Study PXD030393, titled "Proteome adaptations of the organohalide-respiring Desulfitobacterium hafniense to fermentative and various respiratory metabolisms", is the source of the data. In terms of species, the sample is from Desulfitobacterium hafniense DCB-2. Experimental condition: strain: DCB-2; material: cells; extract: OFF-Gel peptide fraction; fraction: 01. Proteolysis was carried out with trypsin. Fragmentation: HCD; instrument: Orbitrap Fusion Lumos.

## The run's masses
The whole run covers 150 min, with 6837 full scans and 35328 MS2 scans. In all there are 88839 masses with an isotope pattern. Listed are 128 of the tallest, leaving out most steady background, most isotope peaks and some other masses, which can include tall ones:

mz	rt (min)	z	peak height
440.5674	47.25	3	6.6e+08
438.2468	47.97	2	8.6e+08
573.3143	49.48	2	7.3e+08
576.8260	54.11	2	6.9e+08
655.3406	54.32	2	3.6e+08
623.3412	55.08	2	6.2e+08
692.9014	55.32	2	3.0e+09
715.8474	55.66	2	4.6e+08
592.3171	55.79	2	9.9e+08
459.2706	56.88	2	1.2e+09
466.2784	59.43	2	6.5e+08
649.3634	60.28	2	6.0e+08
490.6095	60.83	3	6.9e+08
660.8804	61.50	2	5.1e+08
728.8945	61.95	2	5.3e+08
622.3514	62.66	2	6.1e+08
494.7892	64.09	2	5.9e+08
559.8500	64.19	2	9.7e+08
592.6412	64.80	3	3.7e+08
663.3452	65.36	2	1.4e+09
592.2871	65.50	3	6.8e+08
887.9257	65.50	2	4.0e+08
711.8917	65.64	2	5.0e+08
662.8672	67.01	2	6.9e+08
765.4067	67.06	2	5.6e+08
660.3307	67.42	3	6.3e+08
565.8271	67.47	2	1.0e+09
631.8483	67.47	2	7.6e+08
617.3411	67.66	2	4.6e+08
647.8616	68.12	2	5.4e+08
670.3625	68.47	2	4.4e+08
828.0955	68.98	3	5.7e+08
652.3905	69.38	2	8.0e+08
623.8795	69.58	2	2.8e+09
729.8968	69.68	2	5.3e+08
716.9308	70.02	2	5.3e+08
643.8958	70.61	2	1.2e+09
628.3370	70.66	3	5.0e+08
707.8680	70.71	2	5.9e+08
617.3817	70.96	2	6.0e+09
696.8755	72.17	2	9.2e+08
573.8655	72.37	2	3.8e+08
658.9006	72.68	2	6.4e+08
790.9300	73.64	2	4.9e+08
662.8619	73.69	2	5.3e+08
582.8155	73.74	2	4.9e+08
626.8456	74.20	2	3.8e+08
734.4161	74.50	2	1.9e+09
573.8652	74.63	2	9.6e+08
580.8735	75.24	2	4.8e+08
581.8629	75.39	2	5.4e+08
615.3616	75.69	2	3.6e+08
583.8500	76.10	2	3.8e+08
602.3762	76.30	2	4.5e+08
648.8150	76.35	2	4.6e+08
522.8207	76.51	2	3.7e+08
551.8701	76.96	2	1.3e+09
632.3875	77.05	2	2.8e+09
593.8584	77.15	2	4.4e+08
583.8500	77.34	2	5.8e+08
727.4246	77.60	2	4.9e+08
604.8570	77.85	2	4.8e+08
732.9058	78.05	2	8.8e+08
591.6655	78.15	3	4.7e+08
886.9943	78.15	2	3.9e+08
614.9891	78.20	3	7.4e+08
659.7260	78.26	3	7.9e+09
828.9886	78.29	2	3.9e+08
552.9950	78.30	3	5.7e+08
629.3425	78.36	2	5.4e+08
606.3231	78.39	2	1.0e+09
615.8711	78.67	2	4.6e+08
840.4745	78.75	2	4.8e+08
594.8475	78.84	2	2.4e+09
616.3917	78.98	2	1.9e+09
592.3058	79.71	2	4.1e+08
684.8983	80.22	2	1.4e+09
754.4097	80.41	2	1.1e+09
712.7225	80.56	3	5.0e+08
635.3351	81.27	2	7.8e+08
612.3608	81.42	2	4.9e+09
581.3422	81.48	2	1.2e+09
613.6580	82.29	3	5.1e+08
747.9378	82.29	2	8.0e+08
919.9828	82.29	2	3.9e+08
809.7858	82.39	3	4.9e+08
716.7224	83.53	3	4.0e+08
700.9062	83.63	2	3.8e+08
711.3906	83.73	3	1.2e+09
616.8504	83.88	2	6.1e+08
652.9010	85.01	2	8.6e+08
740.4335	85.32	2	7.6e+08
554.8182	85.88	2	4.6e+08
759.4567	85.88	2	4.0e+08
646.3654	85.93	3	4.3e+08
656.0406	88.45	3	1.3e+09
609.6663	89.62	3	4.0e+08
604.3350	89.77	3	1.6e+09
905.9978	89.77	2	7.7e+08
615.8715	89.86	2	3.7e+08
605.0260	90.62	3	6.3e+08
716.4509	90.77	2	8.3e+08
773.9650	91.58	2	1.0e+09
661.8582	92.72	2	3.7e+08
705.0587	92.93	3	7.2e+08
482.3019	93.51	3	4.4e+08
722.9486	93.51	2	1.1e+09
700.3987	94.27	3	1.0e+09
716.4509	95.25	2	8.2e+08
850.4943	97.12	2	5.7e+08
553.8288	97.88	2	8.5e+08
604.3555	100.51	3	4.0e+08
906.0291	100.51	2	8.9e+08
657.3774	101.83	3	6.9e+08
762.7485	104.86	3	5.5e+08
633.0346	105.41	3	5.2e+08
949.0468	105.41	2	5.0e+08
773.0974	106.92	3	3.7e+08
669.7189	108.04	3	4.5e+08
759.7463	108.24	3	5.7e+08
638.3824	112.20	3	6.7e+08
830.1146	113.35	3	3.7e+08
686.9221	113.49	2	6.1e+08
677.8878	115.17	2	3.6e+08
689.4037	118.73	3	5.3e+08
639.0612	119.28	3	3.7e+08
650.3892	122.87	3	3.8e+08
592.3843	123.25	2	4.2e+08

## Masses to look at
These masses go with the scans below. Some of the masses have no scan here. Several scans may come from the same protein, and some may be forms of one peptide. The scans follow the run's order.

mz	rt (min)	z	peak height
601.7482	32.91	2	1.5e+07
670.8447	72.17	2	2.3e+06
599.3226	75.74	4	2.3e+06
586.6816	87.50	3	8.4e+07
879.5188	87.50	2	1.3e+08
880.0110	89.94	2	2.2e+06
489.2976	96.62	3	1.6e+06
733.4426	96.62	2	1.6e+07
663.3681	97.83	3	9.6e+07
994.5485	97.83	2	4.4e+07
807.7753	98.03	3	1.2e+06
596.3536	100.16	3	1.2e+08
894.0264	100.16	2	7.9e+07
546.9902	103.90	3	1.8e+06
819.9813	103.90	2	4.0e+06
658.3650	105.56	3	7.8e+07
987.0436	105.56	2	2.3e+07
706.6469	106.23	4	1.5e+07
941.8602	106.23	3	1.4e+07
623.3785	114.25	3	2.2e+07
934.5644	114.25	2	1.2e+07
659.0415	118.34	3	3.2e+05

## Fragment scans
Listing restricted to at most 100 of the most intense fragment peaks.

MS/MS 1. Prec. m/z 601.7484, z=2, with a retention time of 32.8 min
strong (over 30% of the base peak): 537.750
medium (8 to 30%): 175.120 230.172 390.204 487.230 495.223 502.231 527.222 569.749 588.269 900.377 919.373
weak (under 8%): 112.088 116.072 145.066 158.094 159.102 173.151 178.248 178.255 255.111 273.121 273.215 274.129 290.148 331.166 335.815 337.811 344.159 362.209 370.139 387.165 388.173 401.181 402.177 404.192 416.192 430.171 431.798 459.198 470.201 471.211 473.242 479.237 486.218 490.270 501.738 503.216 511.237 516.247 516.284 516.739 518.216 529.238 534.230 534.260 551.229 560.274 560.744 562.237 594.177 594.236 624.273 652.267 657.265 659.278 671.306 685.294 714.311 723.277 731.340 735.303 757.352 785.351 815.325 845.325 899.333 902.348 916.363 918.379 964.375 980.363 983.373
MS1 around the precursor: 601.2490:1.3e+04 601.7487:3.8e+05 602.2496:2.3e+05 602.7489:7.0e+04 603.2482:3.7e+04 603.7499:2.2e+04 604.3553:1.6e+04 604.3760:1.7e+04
Ranked matches:
1) (+229.16)-C(+57.02)M(+15.99)DM(+15.99)NDR	probable
Annotation: 112.088: imm R-NH3; 158.094: y1-NH3; 175.120: y1; 230.172: intact tag; 273.121: y2-NH3; 290.148: y2; 362.209: a1; 387.165: y3-NH3; 390.204: b1; 404.192: y3; 473.242: b2-CH4SO; 487.230: y4-CH4SO; 551.229: y4; 569.749: prec-CH4SO++; 588.269: b3-CH4SO; 624.273: a3; 652.267: b3; 735.303: b4-CH4SO; 964.375: b6-CH4SO

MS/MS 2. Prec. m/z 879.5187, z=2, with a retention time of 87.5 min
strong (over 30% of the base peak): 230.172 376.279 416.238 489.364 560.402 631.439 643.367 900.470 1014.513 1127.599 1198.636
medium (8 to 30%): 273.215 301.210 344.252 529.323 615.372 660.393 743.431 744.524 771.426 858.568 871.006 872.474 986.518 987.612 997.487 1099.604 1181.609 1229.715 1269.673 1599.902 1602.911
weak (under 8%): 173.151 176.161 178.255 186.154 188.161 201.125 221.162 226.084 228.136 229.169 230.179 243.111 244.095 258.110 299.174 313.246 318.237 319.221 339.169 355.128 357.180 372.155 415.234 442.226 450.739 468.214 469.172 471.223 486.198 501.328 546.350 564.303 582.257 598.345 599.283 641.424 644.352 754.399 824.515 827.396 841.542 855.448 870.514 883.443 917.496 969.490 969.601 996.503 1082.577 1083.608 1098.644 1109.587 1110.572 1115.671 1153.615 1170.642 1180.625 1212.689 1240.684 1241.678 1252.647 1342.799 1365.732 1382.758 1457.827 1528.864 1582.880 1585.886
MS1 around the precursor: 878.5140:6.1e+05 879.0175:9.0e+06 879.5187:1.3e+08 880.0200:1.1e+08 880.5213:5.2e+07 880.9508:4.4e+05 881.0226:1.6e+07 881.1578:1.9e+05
Ranked matches:
1) (+229.16)-ADLNQENLAALK(+229.16)	secure
Annotation: 226.084: internal EN-H2O; 228.136: internal LN; 230.172: intact tag; 243.111: internal NQ; 244.095: internal EN; 258.110: internal QE; 273.215: a1; 299.174: internal NLA; 301.210: b1; 339.169: internal ENL-H2O; 357.180: internal ENL; 372.155: internal NQE; 376.279: y1; 416.238: b2; 471.223: internal DLNQ; 486.198: internal NQEN; 489.364: y2; 501.328: a3; 529.323: b3; 560.402: y3; 615.372: a4; 631.439: y4; 643.367: b4; 743.431: a5; 744.524: y5; 754.399: b5-NH3; 771.426: b5; 841.542: y6-NH3; 858.568: y6; 870.514: prec-H2O++; 871.006: prec-NH3++; 872.474: a6; 883.443: b6-NH3; 900.470: b6; 969.601: y7-H2O; 986.518: a7; 987.612: y7; 996.503: b7-H2O; 997.487: b7-NH3; 1014.513: b7; 1098.644: y8-NH3; 1099.604: a8; 1109.587: b8-H2O; 1110.572: b8-NH3; 1115.671: y8; 1127.599: b8; 1170.642: a9; 1180.625: b9-H2O; 1181.609: b9-NH3; 1198.636: b9; 1212.689: y9-NH3; 1229.715: y9; 1241.678: a10; 1252.647: b10-NH3; 1269.673: b10; 1342.799: y10; 1365.732: b11-NH3; 1382.758: b11; 1457.827: y11

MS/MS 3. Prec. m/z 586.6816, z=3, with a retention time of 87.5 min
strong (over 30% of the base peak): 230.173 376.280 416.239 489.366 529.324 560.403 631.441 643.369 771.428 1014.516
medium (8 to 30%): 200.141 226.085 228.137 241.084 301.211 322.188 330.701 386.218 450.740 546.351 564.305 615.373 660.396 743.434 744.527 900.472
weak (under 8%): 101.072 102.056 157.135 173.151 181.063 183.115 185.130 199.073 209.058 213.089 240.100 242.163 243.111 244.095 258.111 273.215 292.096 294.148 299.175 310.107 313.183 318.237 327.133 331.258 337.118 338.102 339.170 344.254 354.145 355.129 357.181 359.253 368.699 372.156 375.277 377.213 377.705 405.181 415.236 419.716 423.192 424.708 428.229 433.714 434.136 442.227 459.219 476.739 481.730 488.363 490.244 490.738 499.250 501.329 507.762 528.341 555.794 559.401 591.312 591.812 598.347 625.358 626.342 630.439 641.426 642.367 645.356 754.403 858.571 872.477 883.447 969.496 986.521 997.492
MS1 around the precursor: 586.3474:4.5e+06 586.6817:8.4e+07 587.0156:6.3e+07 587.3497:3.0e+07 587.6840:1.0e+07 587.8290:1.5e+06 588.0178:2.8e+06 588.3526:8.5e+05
The same neutral mass as scan 2, in a different charge state and at about the same time. The peaks in common include that scan's b6, b7, y1, y2, y3, y4, y5 and y6.
Ranked matches:
1) (+229.16)-ADLNQENLAALK(+229.16)	secure
Annotation: 101.072: imm Q; 102.056: imm E; 157.135: internal LA-CO; 185.130: internal LA; 200.141: internal LN-CO; 226.085: internal EN-H2O; 228.137: internal LN; 230.173: intact tag; 240.100: internal QE-H2O; 243.111: internal NQ; 244.095: internal EN; 258.111: internal QE; 273.215: a1; 299.175: internal NLA; 301.211: b1; 339.170: internal ENL-H2O; 354.145: internal NQE-H2O; 357.181: internal ENL; 359.253: y1-NH3; 372.156: internal NQE; 376.280: y1; 416.239: b2; 489.366: y2; 501.329: a3; 529.324: b3; 560.403: y3; 615.373: a4; 625.358: b4-H2O; 626.342: b4-NH3; 631.441: y4; 643.369: b4; 743.434: a5; 744.527: y5; 754.403: b5-NH3; 771.428: b5; 858.571: y6; 872.477: a6; 883.447: b6-NH3; 900.472: b6; 986.521: a7; 997.492: b7-NH3; 1014.516: b7

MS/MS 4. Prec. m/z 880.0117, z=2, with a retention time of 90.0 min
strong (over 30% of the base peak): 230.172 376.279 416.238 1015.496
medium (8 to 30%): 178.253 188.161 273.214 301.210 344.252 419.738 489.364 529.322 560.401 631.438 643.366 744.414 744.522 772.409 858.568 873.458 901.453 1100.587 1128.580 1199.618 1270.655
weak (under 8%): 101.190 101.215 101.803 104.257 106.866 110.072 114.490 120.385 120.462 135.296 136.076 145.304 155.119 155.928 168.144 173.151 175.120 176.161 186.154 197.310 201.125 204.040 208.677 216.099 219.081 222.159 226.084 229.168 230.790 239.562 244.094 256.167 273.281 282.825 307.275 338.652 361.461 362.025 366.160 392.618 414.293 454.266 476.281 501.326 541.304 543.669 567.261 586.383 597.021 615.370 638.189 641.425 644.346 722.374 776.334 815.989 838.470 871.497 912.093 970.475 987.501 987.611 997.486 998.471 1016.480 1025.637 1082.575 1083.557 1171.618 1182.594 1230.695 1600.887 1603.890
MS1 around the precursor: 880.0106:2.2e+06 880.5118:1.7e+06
Compared with scan 3, this peptide measures about 0.99 Da heavier. Recurring here: scan 3's b3, b4, y1, y2, y3, y4, y5 and y6. Shifted by that mass: scan 3's b5 to 772.409, b6 to 901.453, b7 to 1015.496.
Ranked matches:
1) (+229.16)-ADLNQ(+0.98)ENLAALK(+229.16)	probable
2) (+229.16)-ADLN(+0.98)QENLAALK(+229.16)	outside chance
The fragments leave the site open.
Annotation, taking the likeliest candidate: 216.099: internal NQ(+0.98)-CO; 230.172: intact tag; 244.094: internal NQ(+0.98); 256.167: internal LAA; 273.214: a1; 301.210: b1; 376.279: y1; 416.238: b2; 489.364: y2; 501.326: a3; 529.322: b3; 560.401: y3; 615.370: a4; 631.438: y4; 643.366: b4; 744.414: a5; 744.522: y5; 772.409: b5; 858.568: y6; 871.497: prec-NH3++; 873.458: a6; 901.453: b6; 987.501: a7; 987.611: y7; 997.486: b7-H2O; 998.471: b7-NH3; 1015.496: b7; 1100.587: a8; 1128.580: b8; 1171.618: a9; 1182.594: b9-NH3; 1199.618: b9; 1230.695: y9; 1270.655: b10

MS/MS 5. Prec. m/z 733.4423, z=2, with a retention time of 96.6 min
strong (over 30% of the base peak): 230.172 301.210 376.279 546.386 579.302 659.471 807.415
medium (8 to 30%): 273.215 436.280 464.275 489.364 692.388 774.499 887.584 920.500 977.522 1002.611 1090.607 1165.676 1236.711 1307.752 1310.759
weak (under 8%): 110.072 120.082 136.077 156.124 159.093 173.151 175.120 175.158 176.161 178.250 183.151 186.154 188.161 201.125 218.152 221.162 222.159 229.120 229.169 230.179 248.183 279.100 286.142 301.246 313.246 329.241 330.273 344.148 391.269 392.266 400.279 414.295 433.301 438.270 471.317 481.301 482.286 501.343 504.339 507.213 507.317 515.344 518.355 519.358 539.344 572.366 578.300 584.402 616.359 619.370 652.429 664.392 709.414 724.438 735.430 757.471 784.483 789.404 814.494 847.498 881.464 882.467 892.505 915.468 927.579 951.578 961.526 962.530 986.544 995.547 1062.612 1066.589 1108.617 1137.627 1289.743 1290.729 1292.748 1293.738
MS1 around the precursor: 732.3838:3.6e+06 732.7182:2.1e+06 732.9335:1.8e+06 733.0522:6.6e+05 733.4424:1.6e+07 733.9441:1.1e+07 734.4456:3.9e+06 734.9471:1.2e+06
Ranked matches:
1) (+229.16)-AYDIDLGLK(+229.16)	secure
Annotation: 136.077: imm Y; 201.125: internal DI-CO; 229.120: internal DI; 230.172: intact tag; 273.215: a1; 279.100: internal YD; 286.142: internal DLG; 301.210: b1; 344.148: internal DID; 376.279: y1; 436.280: a2; 464.275: b2; 489.364: y2; 507.213: internal YDID; 546.386: y3; 579.302: b3; 659.471: y4; 664.392: a4; 692.388: b4; 724.438: prec-H2O++; 757.471: y5-NH3; 774.499: y5; 789.404: b5-H2O; 807.415: b5; 887.584: y6; 892.505: a6; 920.500: b6; 977.522: b7; 1002.611: y7; 1062.612: a8; 1090.607: b8; 1165.676: y8

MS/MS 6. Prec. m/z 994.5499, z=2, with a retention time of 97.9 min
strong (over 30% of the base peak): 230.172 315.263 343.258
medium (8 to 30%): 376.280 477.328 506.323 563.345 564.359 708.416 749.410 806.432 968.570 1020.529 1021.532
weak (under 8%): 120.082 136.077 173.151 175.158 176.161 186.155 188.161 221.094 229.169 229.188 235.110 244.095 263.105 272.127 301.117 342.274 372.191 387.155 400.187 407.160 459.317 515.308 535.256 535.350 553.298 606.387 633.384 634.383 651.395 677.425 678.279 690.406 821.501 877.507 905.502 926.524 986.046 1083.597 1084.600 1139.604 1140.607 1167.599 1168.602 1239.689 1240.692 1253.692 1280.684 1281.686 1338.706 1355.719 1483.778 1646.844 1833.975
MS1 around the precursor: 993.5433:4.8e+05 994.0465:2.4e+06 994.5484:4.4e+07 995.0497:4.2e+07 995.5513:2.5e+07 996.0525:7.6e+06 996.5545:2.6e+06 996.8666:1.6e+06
Ranked matches:
1) (+229.16)-IYGADGVDFIGSSTK(+229.16)	secure
Annotation: 120.082: imm F; 136.077: imm Y; 221.094: internal YG; 230.172: intact tag; 235.110: internal DF-CO; 244.095: internal GAD; 263.105: internal DF; 272.127: internal DGV; 301.117: internal GADG; 315.263: a1; 343.258: b1; 376.280: y1; 387.155: internal DGVD; 407.160: internal YGAD; 459.317: y2-H2O; 477.328: y2; 506.323: b2; 535.350: a3; 563.345: b3; 564.359: y3; 606.387: a4; 633.384: y4-H2O; 634.383: b4; 651.395: y4; 690.406: y5-H2O; 708.416: y5; 749.410: b5; 806.432: b6; 821.501: y6; 877.507: a7; 905.502: b7; 968.570: y7; 1020.529: b8; 1021.532: b8 iso1; 1083.597: y8; 1084.600: y8 iso1; 1139.604: a9; 1140.607: a9 iso1; 1167.599: b9; 1239.689: y10; 1280.684: b10

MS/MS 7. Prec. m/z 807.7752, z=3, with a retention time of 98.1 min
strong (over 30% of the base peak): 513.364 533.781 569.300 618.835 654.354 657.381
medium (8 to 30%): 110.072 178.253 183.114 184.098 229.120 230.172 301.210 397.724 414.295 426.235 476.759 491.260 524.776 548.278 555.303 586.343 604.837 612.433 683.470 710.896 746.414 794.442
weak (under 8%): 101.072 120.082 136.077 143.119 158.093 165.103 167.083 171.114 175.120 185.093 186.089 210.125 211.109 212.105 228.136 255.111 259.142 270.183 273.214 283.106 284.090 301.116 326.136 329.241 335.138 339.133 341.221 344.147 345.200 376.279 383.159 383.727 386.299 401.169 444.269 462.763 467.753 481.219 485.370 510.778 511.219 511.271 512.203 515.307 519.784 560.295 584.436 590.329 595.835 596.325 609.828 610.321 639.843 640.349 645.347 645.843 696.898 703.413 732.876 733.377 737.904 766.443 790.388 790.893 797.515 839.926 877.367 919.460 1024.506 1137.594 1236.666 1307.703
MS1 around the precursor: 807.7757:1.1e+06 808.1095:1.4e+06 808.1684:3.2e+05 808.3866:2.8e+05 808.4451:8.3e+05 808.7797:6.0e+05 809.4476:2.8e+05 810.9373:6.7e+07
Ranked matches: unknown

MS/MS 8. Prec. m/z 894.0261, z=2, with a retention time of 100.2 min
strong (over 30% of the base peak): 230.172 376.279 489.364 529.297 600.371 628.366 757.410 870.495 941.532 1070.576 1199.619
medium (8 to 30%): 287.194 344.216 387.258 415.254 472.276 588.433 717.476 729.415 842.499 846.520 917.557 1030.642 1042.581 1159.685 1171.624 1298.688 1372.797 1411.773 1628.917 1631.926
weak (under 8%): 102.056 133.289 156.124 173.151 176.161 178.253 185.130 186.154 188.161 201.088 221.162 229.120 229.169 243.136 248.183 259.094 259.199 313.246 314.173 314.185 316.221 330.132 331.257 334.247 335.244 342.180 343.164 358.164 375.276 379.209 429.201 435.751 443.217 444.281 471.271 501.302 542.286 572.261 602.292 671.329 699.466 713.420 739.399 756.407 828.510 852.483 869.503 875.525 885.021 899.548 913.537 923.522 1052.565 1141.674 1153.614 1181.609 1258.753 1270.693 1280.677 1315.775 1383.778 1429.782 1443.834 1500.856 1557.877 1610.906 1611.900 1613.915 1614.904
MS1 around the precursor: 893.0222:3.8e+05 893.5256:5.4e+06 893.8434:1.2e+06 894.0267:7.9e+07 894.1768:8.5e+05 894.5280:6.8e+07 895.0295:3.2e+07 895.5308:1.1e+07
Ranked matches:
1) (+229.16)-GGAGGVELAEEVLK(+229.16)	secure
Annotation: 102.056: imm E; 185.130: internal LA; 201.088: internal AE; 229.120: internal VE; 230.172: intact tag; 243.136: internal EL; 259.094: internal EE; 259.199: a1; 287.194: b1; 314.173: internal ELA; 316.221: a2; 330.132: internal AEE; 343.164: internal GGVE; 344.216: b2; 358.164: internal EEV; 376.279: y1; 387.258: a3; 415.254: b3; 429.201: internal AEEV; 443.217: internal ELAE; 444.281: a4; 472.276: b4; 489.364: y2; 501.302: a5; 529.297: b5; 588.433: y3; 600.371: a6; 628.366: b6; 699.466: y4-H2O; 713.420: y12-H2O++; 717.476: y4; 729.415: a7; 739.399: b7-H2O; 757.410: b7; 828.510: y5-H2O; 842.499: a8; 846.520: y5; 852.483: b8-H2O; 870.495: b8; 885.021: prec-H2O++; 899.548: y6-H2O; 913.537: a9; 917.557: y6; 923.522: b9-H2O; 941.532: b9; 1030.642: y7; 1042.581: a10; 1052.565: b10-H2O; 1070.576: b10; 1141.674: y8-H2O; 1159.685: y8; 1171.624: a11; 1181.609: b11-H2O; 1199.619: b11; 1258.753: y9; 1270.693: a12; 1280.677: b12-H2O; 1298.688: b12; 1315.775: y10; 1372.797: y11; 1383.778: a13; 1411.773: b13; 1443.834: y12; 1500.856: y13

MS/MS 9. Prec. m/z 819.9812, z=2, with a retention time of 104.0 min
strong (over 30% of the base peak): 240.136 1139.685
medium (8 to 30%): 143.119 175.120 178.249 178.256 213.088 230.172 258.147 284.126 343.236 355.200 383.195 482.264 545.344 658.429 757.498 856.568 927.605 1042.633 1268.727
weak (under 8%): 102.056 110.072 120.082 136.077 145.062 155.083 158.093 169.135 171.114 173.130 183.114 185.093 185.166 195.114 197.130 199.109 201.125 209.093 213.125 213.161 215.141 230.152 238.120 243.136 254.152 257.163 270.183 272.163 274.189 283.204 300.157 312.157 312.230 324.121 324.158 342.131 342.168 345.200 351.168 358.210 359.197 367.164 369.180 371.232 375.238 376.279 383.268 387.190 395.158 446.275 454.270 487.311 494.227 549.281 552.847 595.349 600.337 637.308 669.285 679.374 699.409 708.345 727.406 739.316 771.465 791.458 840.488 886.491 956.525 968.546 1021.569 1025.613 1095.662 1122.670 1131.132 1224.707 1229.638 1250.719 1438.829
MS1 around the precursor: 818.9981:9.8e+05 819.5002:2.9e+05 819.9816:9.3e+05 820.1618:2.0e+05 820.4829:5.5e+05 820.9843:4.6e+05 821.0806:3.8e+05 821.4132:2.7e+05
Ranked matches:
1) LSGLEPDAVVIVATVR	secure
Annotation: 102.056: imm E; 143.119: internal GL-CO; 145.062: internal SG; 158.093: y1-NH3; 171.114: internal GL; 173.130: a2; 175.120: y1; 183.114: b2-H2O; 185.093: internal PD-CO; 185.166: internal VI-CO; 201.125: b2; 213.088: internal PD; 213.161: internal VI; 215.141: internal LE-CO; 230.152: a3; 240.136: b3-H2O; 243.136: internal LE; 254.152: internal VAT-H2O; 257.163: y2-NH3; 258.147: b3; 270.183: internal AVV; 272.163: internal VAT; 274.189: y2; 284.126: internal PDA; 300.157: internal GLE; 312.230: internal VVI; 324.121: internal EPD-H2O; 342.131: internal EPD; 343.236: a4; 358.210: y3-NH3; 371.232: b4; 375.238: y3; 383.195: internal PDAV; 383.268: internal AVVI; 387.190: internal SGLE; 446.275: y4; 482.264: b5-H2O; 545.344: y5; 595.349: internal PDAVVI; 658.429: y6; 757.498: y7; 856.568: y8; 927.605: y9; 1025.613: y10-NH3; 1042.633: y10; 1139.685: y11; 1250.719: y12-H2O; 1268.727: y12; 1438.829: y14

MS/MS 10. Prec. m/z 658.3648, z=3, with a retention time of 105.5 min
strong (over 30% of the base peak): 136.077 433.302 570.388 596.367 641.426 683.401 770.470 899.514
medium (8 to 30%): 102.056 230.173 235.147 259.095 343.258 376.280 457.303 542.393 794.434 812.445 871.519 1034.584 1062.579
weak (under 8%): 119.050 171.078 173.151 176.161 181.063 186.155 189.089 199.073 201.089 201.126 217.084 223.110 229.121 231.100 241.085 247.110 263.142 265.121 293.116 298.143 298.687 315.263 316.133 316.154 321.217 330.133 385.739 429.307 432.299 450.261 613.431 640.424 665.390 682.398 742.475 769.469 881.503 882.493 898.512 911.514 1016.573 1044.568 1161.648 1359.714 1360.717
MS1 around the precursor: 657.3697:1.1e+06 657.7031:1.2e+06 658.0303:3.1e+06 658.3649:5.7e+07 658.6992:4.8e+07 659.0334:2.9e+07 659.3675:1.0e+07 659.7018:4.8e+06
Ranked matches:
1) (+229.16)-LNIAEEYVESYGK(+229.16)	secure
Annotation: 102.056: imm E; 136.077: imm Y; 189.089: internal ES-CO; 199.073: internal ES-H2O; 201.089: internal AE; 201.126: internal VE-CO; 217.084: internal ES; 229.121: internal VE; 230.173: intact tag; 231.100: internal EE-CO; 235.147: internal YV-CO; 241.085: internal EE-H2O; 259.095: internal EE; 263.142: internal YV; 265.121: internal EY-CO; 293.116: internal EY; 298.143: internal VES-H2O; 298.687: y3++; 315.263: a1; 316.154: internal VES; 330.133: internal AEE; 343.258: b1; 376.280: y1; 429.307: a2; 433.302: y2; 457.303: b2; 542.393: a3; 570.388: b3; 596.367: y3; 613.431: a4; 641.426: b4; 665.390: y4-H2O; 683.401: y4; 742.475: a5; 770.470: b5; 794.434: y5-H2O; 812.445: y5; 871.519: a6; 881.503: b6-H2O; 882.493: b6-NH3; 899.514: b6; 911.514: y6; 1034.584: a7; 1044.568: b7-H2O; 1062.579: b7; 1161.648: b8; 1359.714: b10-H2O; 1360.717: b10-H2O iso1

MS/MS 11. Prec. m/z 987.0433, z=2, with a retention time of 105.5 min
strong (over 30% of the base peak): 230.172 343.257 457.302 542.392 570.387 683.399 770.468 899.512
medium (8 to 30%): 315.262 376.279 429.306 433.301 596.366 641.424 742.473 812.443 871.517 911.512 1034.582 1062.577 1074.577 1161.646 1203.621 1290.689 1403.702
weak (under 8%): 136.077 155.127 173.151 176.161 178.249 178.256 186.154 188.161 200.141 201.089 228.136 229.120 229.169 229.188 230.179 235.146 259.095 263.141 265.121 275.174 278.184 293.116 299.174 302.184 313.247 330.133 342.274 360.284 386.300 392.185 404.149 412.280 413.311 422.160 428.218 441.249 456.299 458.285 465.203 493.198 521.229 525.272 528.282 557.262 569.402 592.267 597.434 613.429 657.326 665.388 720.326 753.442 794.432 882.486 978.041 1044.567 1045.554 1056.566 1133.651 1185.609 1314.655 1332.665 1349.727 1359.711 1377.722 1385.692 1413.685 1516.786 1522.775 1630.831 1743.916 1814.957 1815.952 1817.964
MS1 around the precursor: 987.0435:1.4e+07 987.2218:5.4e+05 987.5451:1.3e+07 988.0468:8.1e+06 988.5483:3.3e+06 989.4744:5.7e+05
The same neutral mass as scan 10, at another charge and at about the same time. Recurring here: that scan's b7, b8, y1, y2, y3, y4, y5 and y6.
Ranked matches:
1) (+229.16)-LNIAEEYVESYGK(+229.16)	secure
Annotation: 136.077: imm Y; 200.141: internal NI-CO; 201.089: internal AE; 228.136: internal NI; 229.120: internal VE; 230.172: intact tag; 235.146: internal YV-CO; 259.095: internal EE; 263.141: internal YV; 265.121: internal EY-CO; 293.116: internal EY; 299.174: internal NIA; 315.262: a1; 330.133: internal AEE; 343.257: b1; 376.279: y1; 392.185: internal EYV; 404.149: internal EEY-H2O; 422.160: internal EEY; 428.218: internal NIAE; 429.306: a2; 433.301: y2; 457.302: b2; 493.198: internal AEEY; 521.229: internal EEYV; 542.392: a3; 570.387: b3; 596.366: y3; 613.429: a4; 641.424: b4; 665.388: y4-H2O; 683.399: y4; 742.473: a5; 753.442: b5-NH3; 770.468: b5; 794.432: y5-H2O; 812.443: y5; 871.517: a6; 882.486: b6-NH3; 899.512: b6; 911.512: y6; 978.041: prec-H2O++; 1034.582: a7; 1044.567: b7-H2O; 1045.554: b7-NH3; 1056.566: y7-H2O; 1062.577: b7; 1074.577: y7; 1133.651: a8; 1161.646: b8; 1185.609: y8-H2O; 1203.621: y8; 1290.689: b9; 1314.655: y9-H2O; 1332.665: y9; 1349.727: a10; 1359.711: b10-H2O; 1377.722: b10; 1385.692: y10-H2O; 1403.702: y10; 1516.786: y11; 1522.775: b11-H2O; 1630.831: y12

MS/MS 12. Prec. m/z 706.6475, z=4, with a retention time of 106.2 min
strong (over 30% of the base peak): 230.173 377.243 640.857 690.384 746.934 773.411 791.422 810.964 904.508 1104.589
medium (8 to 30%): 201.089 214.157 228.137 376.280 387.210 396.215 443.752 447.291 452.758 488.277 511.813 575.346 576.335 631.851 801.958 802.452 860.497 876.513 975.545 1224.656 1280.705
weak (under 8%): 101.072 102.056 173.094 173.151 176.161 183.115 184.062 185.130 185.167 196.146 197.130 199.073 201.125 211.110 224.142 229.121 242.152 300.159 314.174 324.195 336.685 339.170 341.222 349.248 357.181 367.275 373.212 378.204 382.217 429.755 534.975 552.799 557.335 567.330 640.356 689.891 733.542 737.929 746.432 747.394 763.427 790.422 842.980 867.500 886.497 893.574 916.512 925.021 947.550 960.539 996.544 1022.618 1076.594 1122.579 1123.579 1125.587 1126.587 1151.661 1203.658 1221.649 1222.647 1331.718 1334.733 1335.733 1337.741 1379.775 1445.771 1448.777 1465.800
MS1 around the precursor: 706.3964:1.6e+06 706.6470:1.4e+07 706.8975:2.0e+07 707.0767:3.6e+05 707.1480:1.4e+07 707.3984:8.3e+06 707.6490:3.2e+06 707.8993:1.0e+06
Ranked matches:
1) (+229.16)-FPTDTLAEVQLVEEEC(+57.02)K(+229.16)K(+229.16)	secure
Annotation: 101.072: imm Q; 102.056: imm E; 173.094: internal AE-CO; 185.130: internal LA; 201.089: internal AE; 201.125: internal EV-CO; 211.110: internal EV-H2O; 214.157: internal QL-CO; 228.137: internal VQ; 229.121: internal EV; 230.173: intact tag; 242.152: internal QL; 300.159: internal AEV; 314.174: internal LAE; 339.170: internal EVQ-H2O; 341.222: internal VQL; 349.248: a1; 357.181: internal EVQ; 367.275: y2++; 376.280: y1; 377.243: b1; 447.291: y3++; 511.813: y4++; 557.335: b3-H2O; 567.330: y5-H2O++; 575.346: b3; 576.335: y5++; 631.851: y6-H2O++; 640.857: y6++; 733.542: y2; 737.929: y8-H2O++; 746.934: y8++; 763.427: a5; 773.411: b5-H2O; 791.422: b5; 801.958: y9-H2O++; 802.452: y9-NH3++; 810.964: y9++; 860.497: y10++; 876.513: a6; 886.497: b6-H2O; 893.574: y3; 904.508: b6; 916.512: y11-NH3++; 925.021: y11++; 947.550: a7; 960.539: y12++; 975.545: b7; 1022.618: y4; 1076.594: a8; 1104.589: b8; 1151.661: y5; 1203.658: b9; 1224.656: b17++; 1280.705: y6; 1331.718: b10; 1379.775: y7

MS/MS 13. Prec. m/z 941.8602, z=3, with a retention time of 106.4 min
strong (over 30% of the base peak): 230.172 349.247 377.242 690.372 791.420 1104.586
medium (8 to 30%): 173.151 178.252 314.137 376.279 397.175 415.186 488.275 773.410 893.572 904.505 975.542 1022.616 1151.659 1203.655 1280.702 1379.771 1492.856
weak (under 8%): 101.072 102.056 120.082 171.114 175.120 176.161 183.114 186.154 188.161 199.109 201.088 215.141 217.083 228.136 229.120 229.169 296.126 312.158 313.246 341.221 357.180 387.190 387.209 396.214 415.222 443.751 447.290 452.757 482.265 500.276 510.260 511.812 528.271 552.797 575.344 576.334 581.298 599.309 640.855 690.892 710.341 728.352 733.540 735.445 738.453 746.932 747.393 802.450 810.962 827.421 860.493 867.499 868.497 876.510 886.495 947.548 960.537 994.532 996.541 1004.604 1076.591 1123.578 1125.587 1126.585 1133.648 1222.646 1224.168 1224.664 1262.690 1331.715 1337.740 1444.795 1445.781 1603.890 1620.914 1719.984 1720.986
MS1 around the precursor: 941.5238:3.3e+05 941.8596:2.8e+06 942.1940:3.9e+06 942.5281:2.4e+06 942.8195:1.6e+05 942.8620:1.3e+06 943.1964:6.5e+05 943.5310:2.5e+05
Same neutral mass as scan 12, at another charge and at about the same time. Recurring here: that scan's y5++, y6, y6++, y7, y8++, y9++, y10++ and y12++.
Ranked matches:
1) (+229.16)-FPTDTLAEVQLVEEEC(+57.02)K(+229.16)K(+229.16)	secure
Annotation: 101.072: imm Q; 102.056: imm E; 120.082: imm F; 171.114: internal PT-CO; 199.109: internal PT; 201.088: internal AE; 215.141: internal TL; 217.083: internal TD; 228.136: internal VQ; 229.120: internal EV; 230.172: intact tag; 296.126: internal PTD-H2O; 314.137: internal PTD; 341.221: internal VQL; 349.247: a1; 357.180: internal EVQ; 376.279: y1; 377.242: b1; 415.186: internal PTDT; 415.222: internal TLAE; 447.290: y3++; 511.812: y4++; 528.271: internal PTDTL; 575.344: b3; 576.334: y5++; 599.309: internal PTDTLA; 640.855: y6++; 690.372: b4; 733.540: y2; 746.932: y8++; 773.410: b5-H2O; 791.420: b5; 802.450: y9-NH3++; 810.962: y9++; 860.493: y10++; 876.510: a6; 886.495: b6-H2O; 893.572: y3; 904.505: b6; 947.548: a7; 960.537: y12++; 975.542: b7; 1004.604: y4-H2O; 1022.616: y4; 1076.591: a8; 1104.586: b8; 1133.648: y5-H2O; 1151.659: y5; 1203.655: b9; 1224.168: y17++; 1262.690: y6-H2O; 1280.702: y6; 1331.715: b10; 1379.771: y7; 1444.795: b11; 1492.856: y8; 1603.890: y9-NH3; 1620.914: y9; 1719.984: y10; 1720.986: y10 iso1

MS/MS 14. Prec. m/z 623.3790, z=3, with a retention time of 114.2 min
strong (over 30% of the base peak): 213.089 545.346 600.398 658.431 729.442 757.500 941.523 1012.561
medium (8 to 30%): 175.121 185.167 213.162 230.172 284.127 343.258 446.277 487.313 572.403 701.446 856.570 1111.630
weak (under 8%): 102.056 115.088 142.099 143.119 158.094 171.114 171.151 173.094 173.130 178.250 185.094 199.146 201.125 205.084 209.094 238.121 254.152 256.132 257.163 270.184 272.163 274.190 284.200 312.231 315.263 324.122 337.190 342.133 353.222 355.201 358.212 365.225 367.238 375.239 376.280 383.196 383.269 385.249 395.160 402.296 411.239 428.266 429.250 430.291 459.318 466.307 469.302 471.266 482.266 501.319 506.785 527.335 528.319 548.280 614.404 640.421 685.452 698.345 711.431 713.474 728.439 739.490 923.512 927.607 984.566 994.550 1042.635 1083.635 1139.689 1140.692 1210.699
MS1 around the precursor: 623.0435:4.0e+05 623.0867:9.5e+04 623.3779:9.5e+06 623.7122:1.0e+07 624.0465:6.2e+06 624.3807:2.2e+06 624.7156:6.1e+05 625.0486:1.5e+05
Compared with scan 9, the neutral mass is about 229.17 Da heavier. Recurring here: scan 9's y4, y5, y6, y7, y8, y9, y10 and y11. Moved by the same mass: that scan's b2 to 430.291, b3 to 487.313, b4 to 600.398.
Ranked matches:
1) (+229.16)-LSGLEPDAVVIVATVR	secure
Annotation: 102.056: imm E; 143.119: internal GL-CO; 158.094: y1-NH3; 171.114: internal GL; 171.151: internal VV-CO; 173.094: internal AT; 173.130: internal TV-CO; 175.121: y1; 185.094: internal PD-CO; 185.167: internal VI-CO; 199.146: internal VV; 201.125: internal TV; 213.089: internal PD; 213.162: internal VI; 230.172: intact tag; 254.152: internal VAT-H2O; 257.163: y2-NH3; 270.184: internal AVV; 272.163: internal VAT; 274.190: y2; 284.127: internal PDA; 284.200: internal IVA; 312.231: internal VVI; 315.263: a1; 324.122: internal EPD-H2O; 342.133: internal EPD; 343.258: b1; 358.212: y3-NH3; 375.239: y3; 383.196: internal PDAV; 383.269: internal AVVI; 385.249: internal IVAT; 402.296: a2; 428.266: y4-H2O; 429.250: y4-NH3; 430.291: b2; 446.277: y4; 459.318: a3; 469.302: b3-H2O; 482.266: internal PDAVV; 487.313: b3; 527.335: y5-H2O; 528.319: y5-NH3; 545.346: y5; 572.403: a4; 600.398: b4; 640.421: y6-H2O; 658.431: y6; 701.446: a5; 711.431: b5-H2O; 729.442: b5; 739.490: y7-H2O; 757.500: y7; 856.570: y8; 923.512: b7-H2O; 927.607: y9; 941.523: b7; 984.566: a8; 994.550: b8-H2O; 1012.561: b8; 1042.635: y10; 1083.635: a9; 1111.630: b9; 1139.689: y11; 1140.692: y11 iso1; 1210.699: b10

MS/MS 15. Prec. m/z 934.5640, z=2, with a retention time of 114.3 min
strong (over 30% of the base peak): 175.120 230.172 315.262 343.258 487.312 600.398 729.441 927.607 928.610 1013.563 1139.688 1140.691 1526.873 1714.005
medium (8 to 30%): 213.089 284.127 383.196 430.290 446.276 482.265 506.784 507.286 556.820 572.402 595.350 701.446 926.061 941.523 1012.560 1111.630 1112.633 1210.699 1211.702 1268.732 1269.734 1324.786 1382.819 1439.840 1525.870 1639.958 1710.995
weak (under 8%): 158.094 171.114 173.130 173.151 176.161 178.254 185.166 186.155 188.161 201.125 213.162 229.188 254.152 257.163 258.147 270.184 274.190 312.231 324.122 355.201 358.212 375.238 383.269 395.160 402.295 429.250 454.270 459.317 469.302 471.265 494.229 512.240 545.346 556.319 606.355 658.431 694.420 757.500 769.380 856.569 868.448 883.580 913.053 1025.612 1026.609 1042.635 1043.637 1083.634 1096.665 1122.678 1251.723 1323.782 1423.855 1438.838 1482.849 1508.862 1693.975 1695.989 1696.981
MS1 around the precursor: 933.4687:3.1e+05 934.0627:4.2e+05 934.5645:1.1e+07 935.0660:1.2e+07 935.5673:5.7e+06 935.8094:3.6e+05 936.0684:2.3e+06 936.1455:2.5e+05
The same neutral mass as scan 14, at another charge and at about the same time. Recurring here: scan 14's y4, y5, y6, y7, y8, y9, y10 and y11.
Ranked matches:
1) (+229.16)-LSGLEPDAVVIVATVR	secure
Annotation: 158.094: y1-NH3; 171.114: internal GL; 173.130: internal TV-CO; 175.120: y1; 185.166: internal VI-CO; 201.125: internal TV; 213.089: internal PD; 213.162: internal VI; 230.172: intact tag; 257.163: y2-NH3; 258.147: internal SGL; 270.184: internal AVV; 274.190: y2; 284.127: internal PDA; 312.231: internal VVI; 315.262: a1; 343.258: b1; 358.212: y3-NH3; 375.238: y3; 383.196: internal PDAV; 383.269: internal AVVI; 402.295: a2; 429.250: y4-NH3; 430.290: b2; 446.276: y4; 459.317: a3; 469.302: b3-H2O; 482.265: internal PDAVV; 487.312: b3; 545.346: y5; 572.402: a4; 595.350: internal PDAVVI; 600.398: b4; 658.431: y6; 701.446: a5; 729.441: b5; 757.500: y7; 856.569: y8; 927.607: y9; 928.610: y9 iso1; 941.523: b7; 1012.560: b8; 1013.563: b8 iso1; 1025.612: y10-NH3; 1026.609: y10-NH3 iso1; 1042.635: y10; 1083.634: a9; 1111.630: b9; 1112.633: b9 iso1; 1139.688: y11; 1210.699: b10; 1268.732: y12; 1323.782: b11; 1438.838: y14; 1525.870: y15

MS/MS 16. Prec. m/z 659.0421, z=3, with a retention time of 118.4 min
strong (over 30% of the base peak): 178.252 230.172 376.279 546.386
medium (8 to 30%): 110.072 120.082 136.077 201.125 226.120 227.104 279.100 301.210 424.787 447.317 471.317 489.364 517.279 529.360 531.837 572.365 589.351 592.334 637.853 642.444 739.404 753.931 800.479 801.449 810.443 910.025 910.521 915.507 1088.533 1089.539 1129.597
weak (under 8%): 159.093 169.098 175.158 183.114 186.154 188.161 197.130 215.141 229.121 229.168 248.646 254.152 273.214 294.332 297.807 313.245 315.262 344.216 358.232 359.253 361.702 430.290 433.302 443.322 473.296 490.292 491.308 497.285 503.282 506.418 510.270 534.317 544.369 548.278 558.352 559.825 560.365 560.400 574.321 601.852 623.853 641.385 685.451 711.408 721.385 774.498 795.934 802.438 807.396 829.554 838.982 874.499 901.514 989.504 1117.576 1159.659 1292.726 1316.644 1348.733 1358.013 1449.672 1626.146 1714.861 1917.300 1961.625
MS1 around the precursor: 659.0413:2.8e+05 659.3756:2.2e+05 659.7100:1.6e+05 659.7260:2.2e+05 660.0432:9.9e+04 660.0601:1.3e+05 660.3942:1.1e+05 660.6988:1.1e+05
Against scan 5, this peptide measures about 509.23 Da heavier. Recurring here: scan 5's y1, y2, y3 and y5. Shifted by that mass: that scan's b1 to 810.443 (b5 here), b3 to 1088.533 (b7 here), b5 to 1316.644 (b9 here).
Ranked matches:
1) (+229.16)-NFTFAYDIDLGLK(+229.16)	secure
Annotation: 120.082: imm F; 136.077: imm Y; 230.172: intact tag; 344.216: b1; 359.253: y1-NH3; 376.279: y1; 489.364: y2; 529.360: y3-NH3; 546.386: y3; 574.321: b3-H2O; 592.334: b3; 642.444: y4-NH3; 711.408: a4; 739.404: b4; 774.498: y5; 810.443: b5; 1088.533: b7; 1089.539: b7 iso1; 1316.644: b9

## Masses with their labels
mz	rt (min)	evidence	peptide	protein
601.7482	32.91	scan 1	(+229.16)-C(+57.02)M(+15.99)DM(+15.99)NDR	fhs2
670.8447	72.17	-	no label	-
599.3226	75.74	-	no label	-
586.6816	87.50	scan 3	(+229.16)-ADLNQENLAALK(+229.16)	fhs2
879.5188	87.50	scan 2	(+229.16)-ADLNQENLAALK(+229.16)	fhs2
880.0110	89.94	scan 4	(+229.16)-ADLNQ(+0.98)ENLAALK(+229.16) (site uncertain)	fhs2
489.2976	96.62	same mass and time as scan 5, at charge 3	(+229.16)-AYDIDLGLK(+229.16)	fhs2
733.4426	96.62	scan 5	(+229.16)-AYDIDLGLK(+229.16)	fhs2
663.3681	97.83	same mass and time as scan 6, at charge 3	(+229.16)-IYGADGVDFIGSSTK(+229.16)	fhs2
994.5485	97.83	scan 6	(+229.16)-IYGADGVDFIGSSTK(+229.16)	fhs2
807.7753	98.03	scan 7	no label	-
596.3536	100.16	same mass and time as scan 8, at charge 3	(+229.16)-GGAGGVELAEEVLK(+229.16)	fhs2
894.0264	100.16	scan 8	(+229.16)-GGAGGVELAEEVLK(+229.16)	fhs2
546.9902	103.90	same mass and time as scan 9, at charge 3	LSGLEPDAVVIVATVR	fhs2
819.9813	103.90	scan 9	LSGLEPDAVVIVATVR	fhs2
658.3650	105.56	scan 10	(+229.16)-LNIAEEYVESYGK(+229.16)	fhs2
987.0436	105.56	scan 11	(+229.16)-LNIAEEYVESYGK(+229.16)	fhs2
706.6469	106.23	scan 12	(+229.16)-FPTDTLAEVQLVEEEC(+57.02)K(+229.16)K(+229.16)	fhs2
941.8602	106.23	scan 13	(+229.16)-FPTDTLAEVQLVEEEC(+57.02)K(+229.16)K(+229.16)	fhs2
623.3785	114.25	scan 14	(+229.16)-LSGLEPDAVVIVATVR	fhs2
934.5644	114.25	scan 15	(+229.16)-LSGLEPDAVVIVATVR	fhs2
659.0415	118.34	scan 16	(+229.16)-NFTFAYDIDLGLK(+229.16)	fhs2

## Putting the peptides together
- Scans 1, 2, 3, 4, 5, 6, 8, 9, 10, 11, 12, 13, 14, 15 and 16: 9 peptides of Formate--tetrahydrofolate ligase 2 (fhs2, Q24ZZ8). These scans cover residues 25-37, 168-174, 319-334, 345-356, 384-401, 415-428, 435-447 and 457-471 of its 558 residues.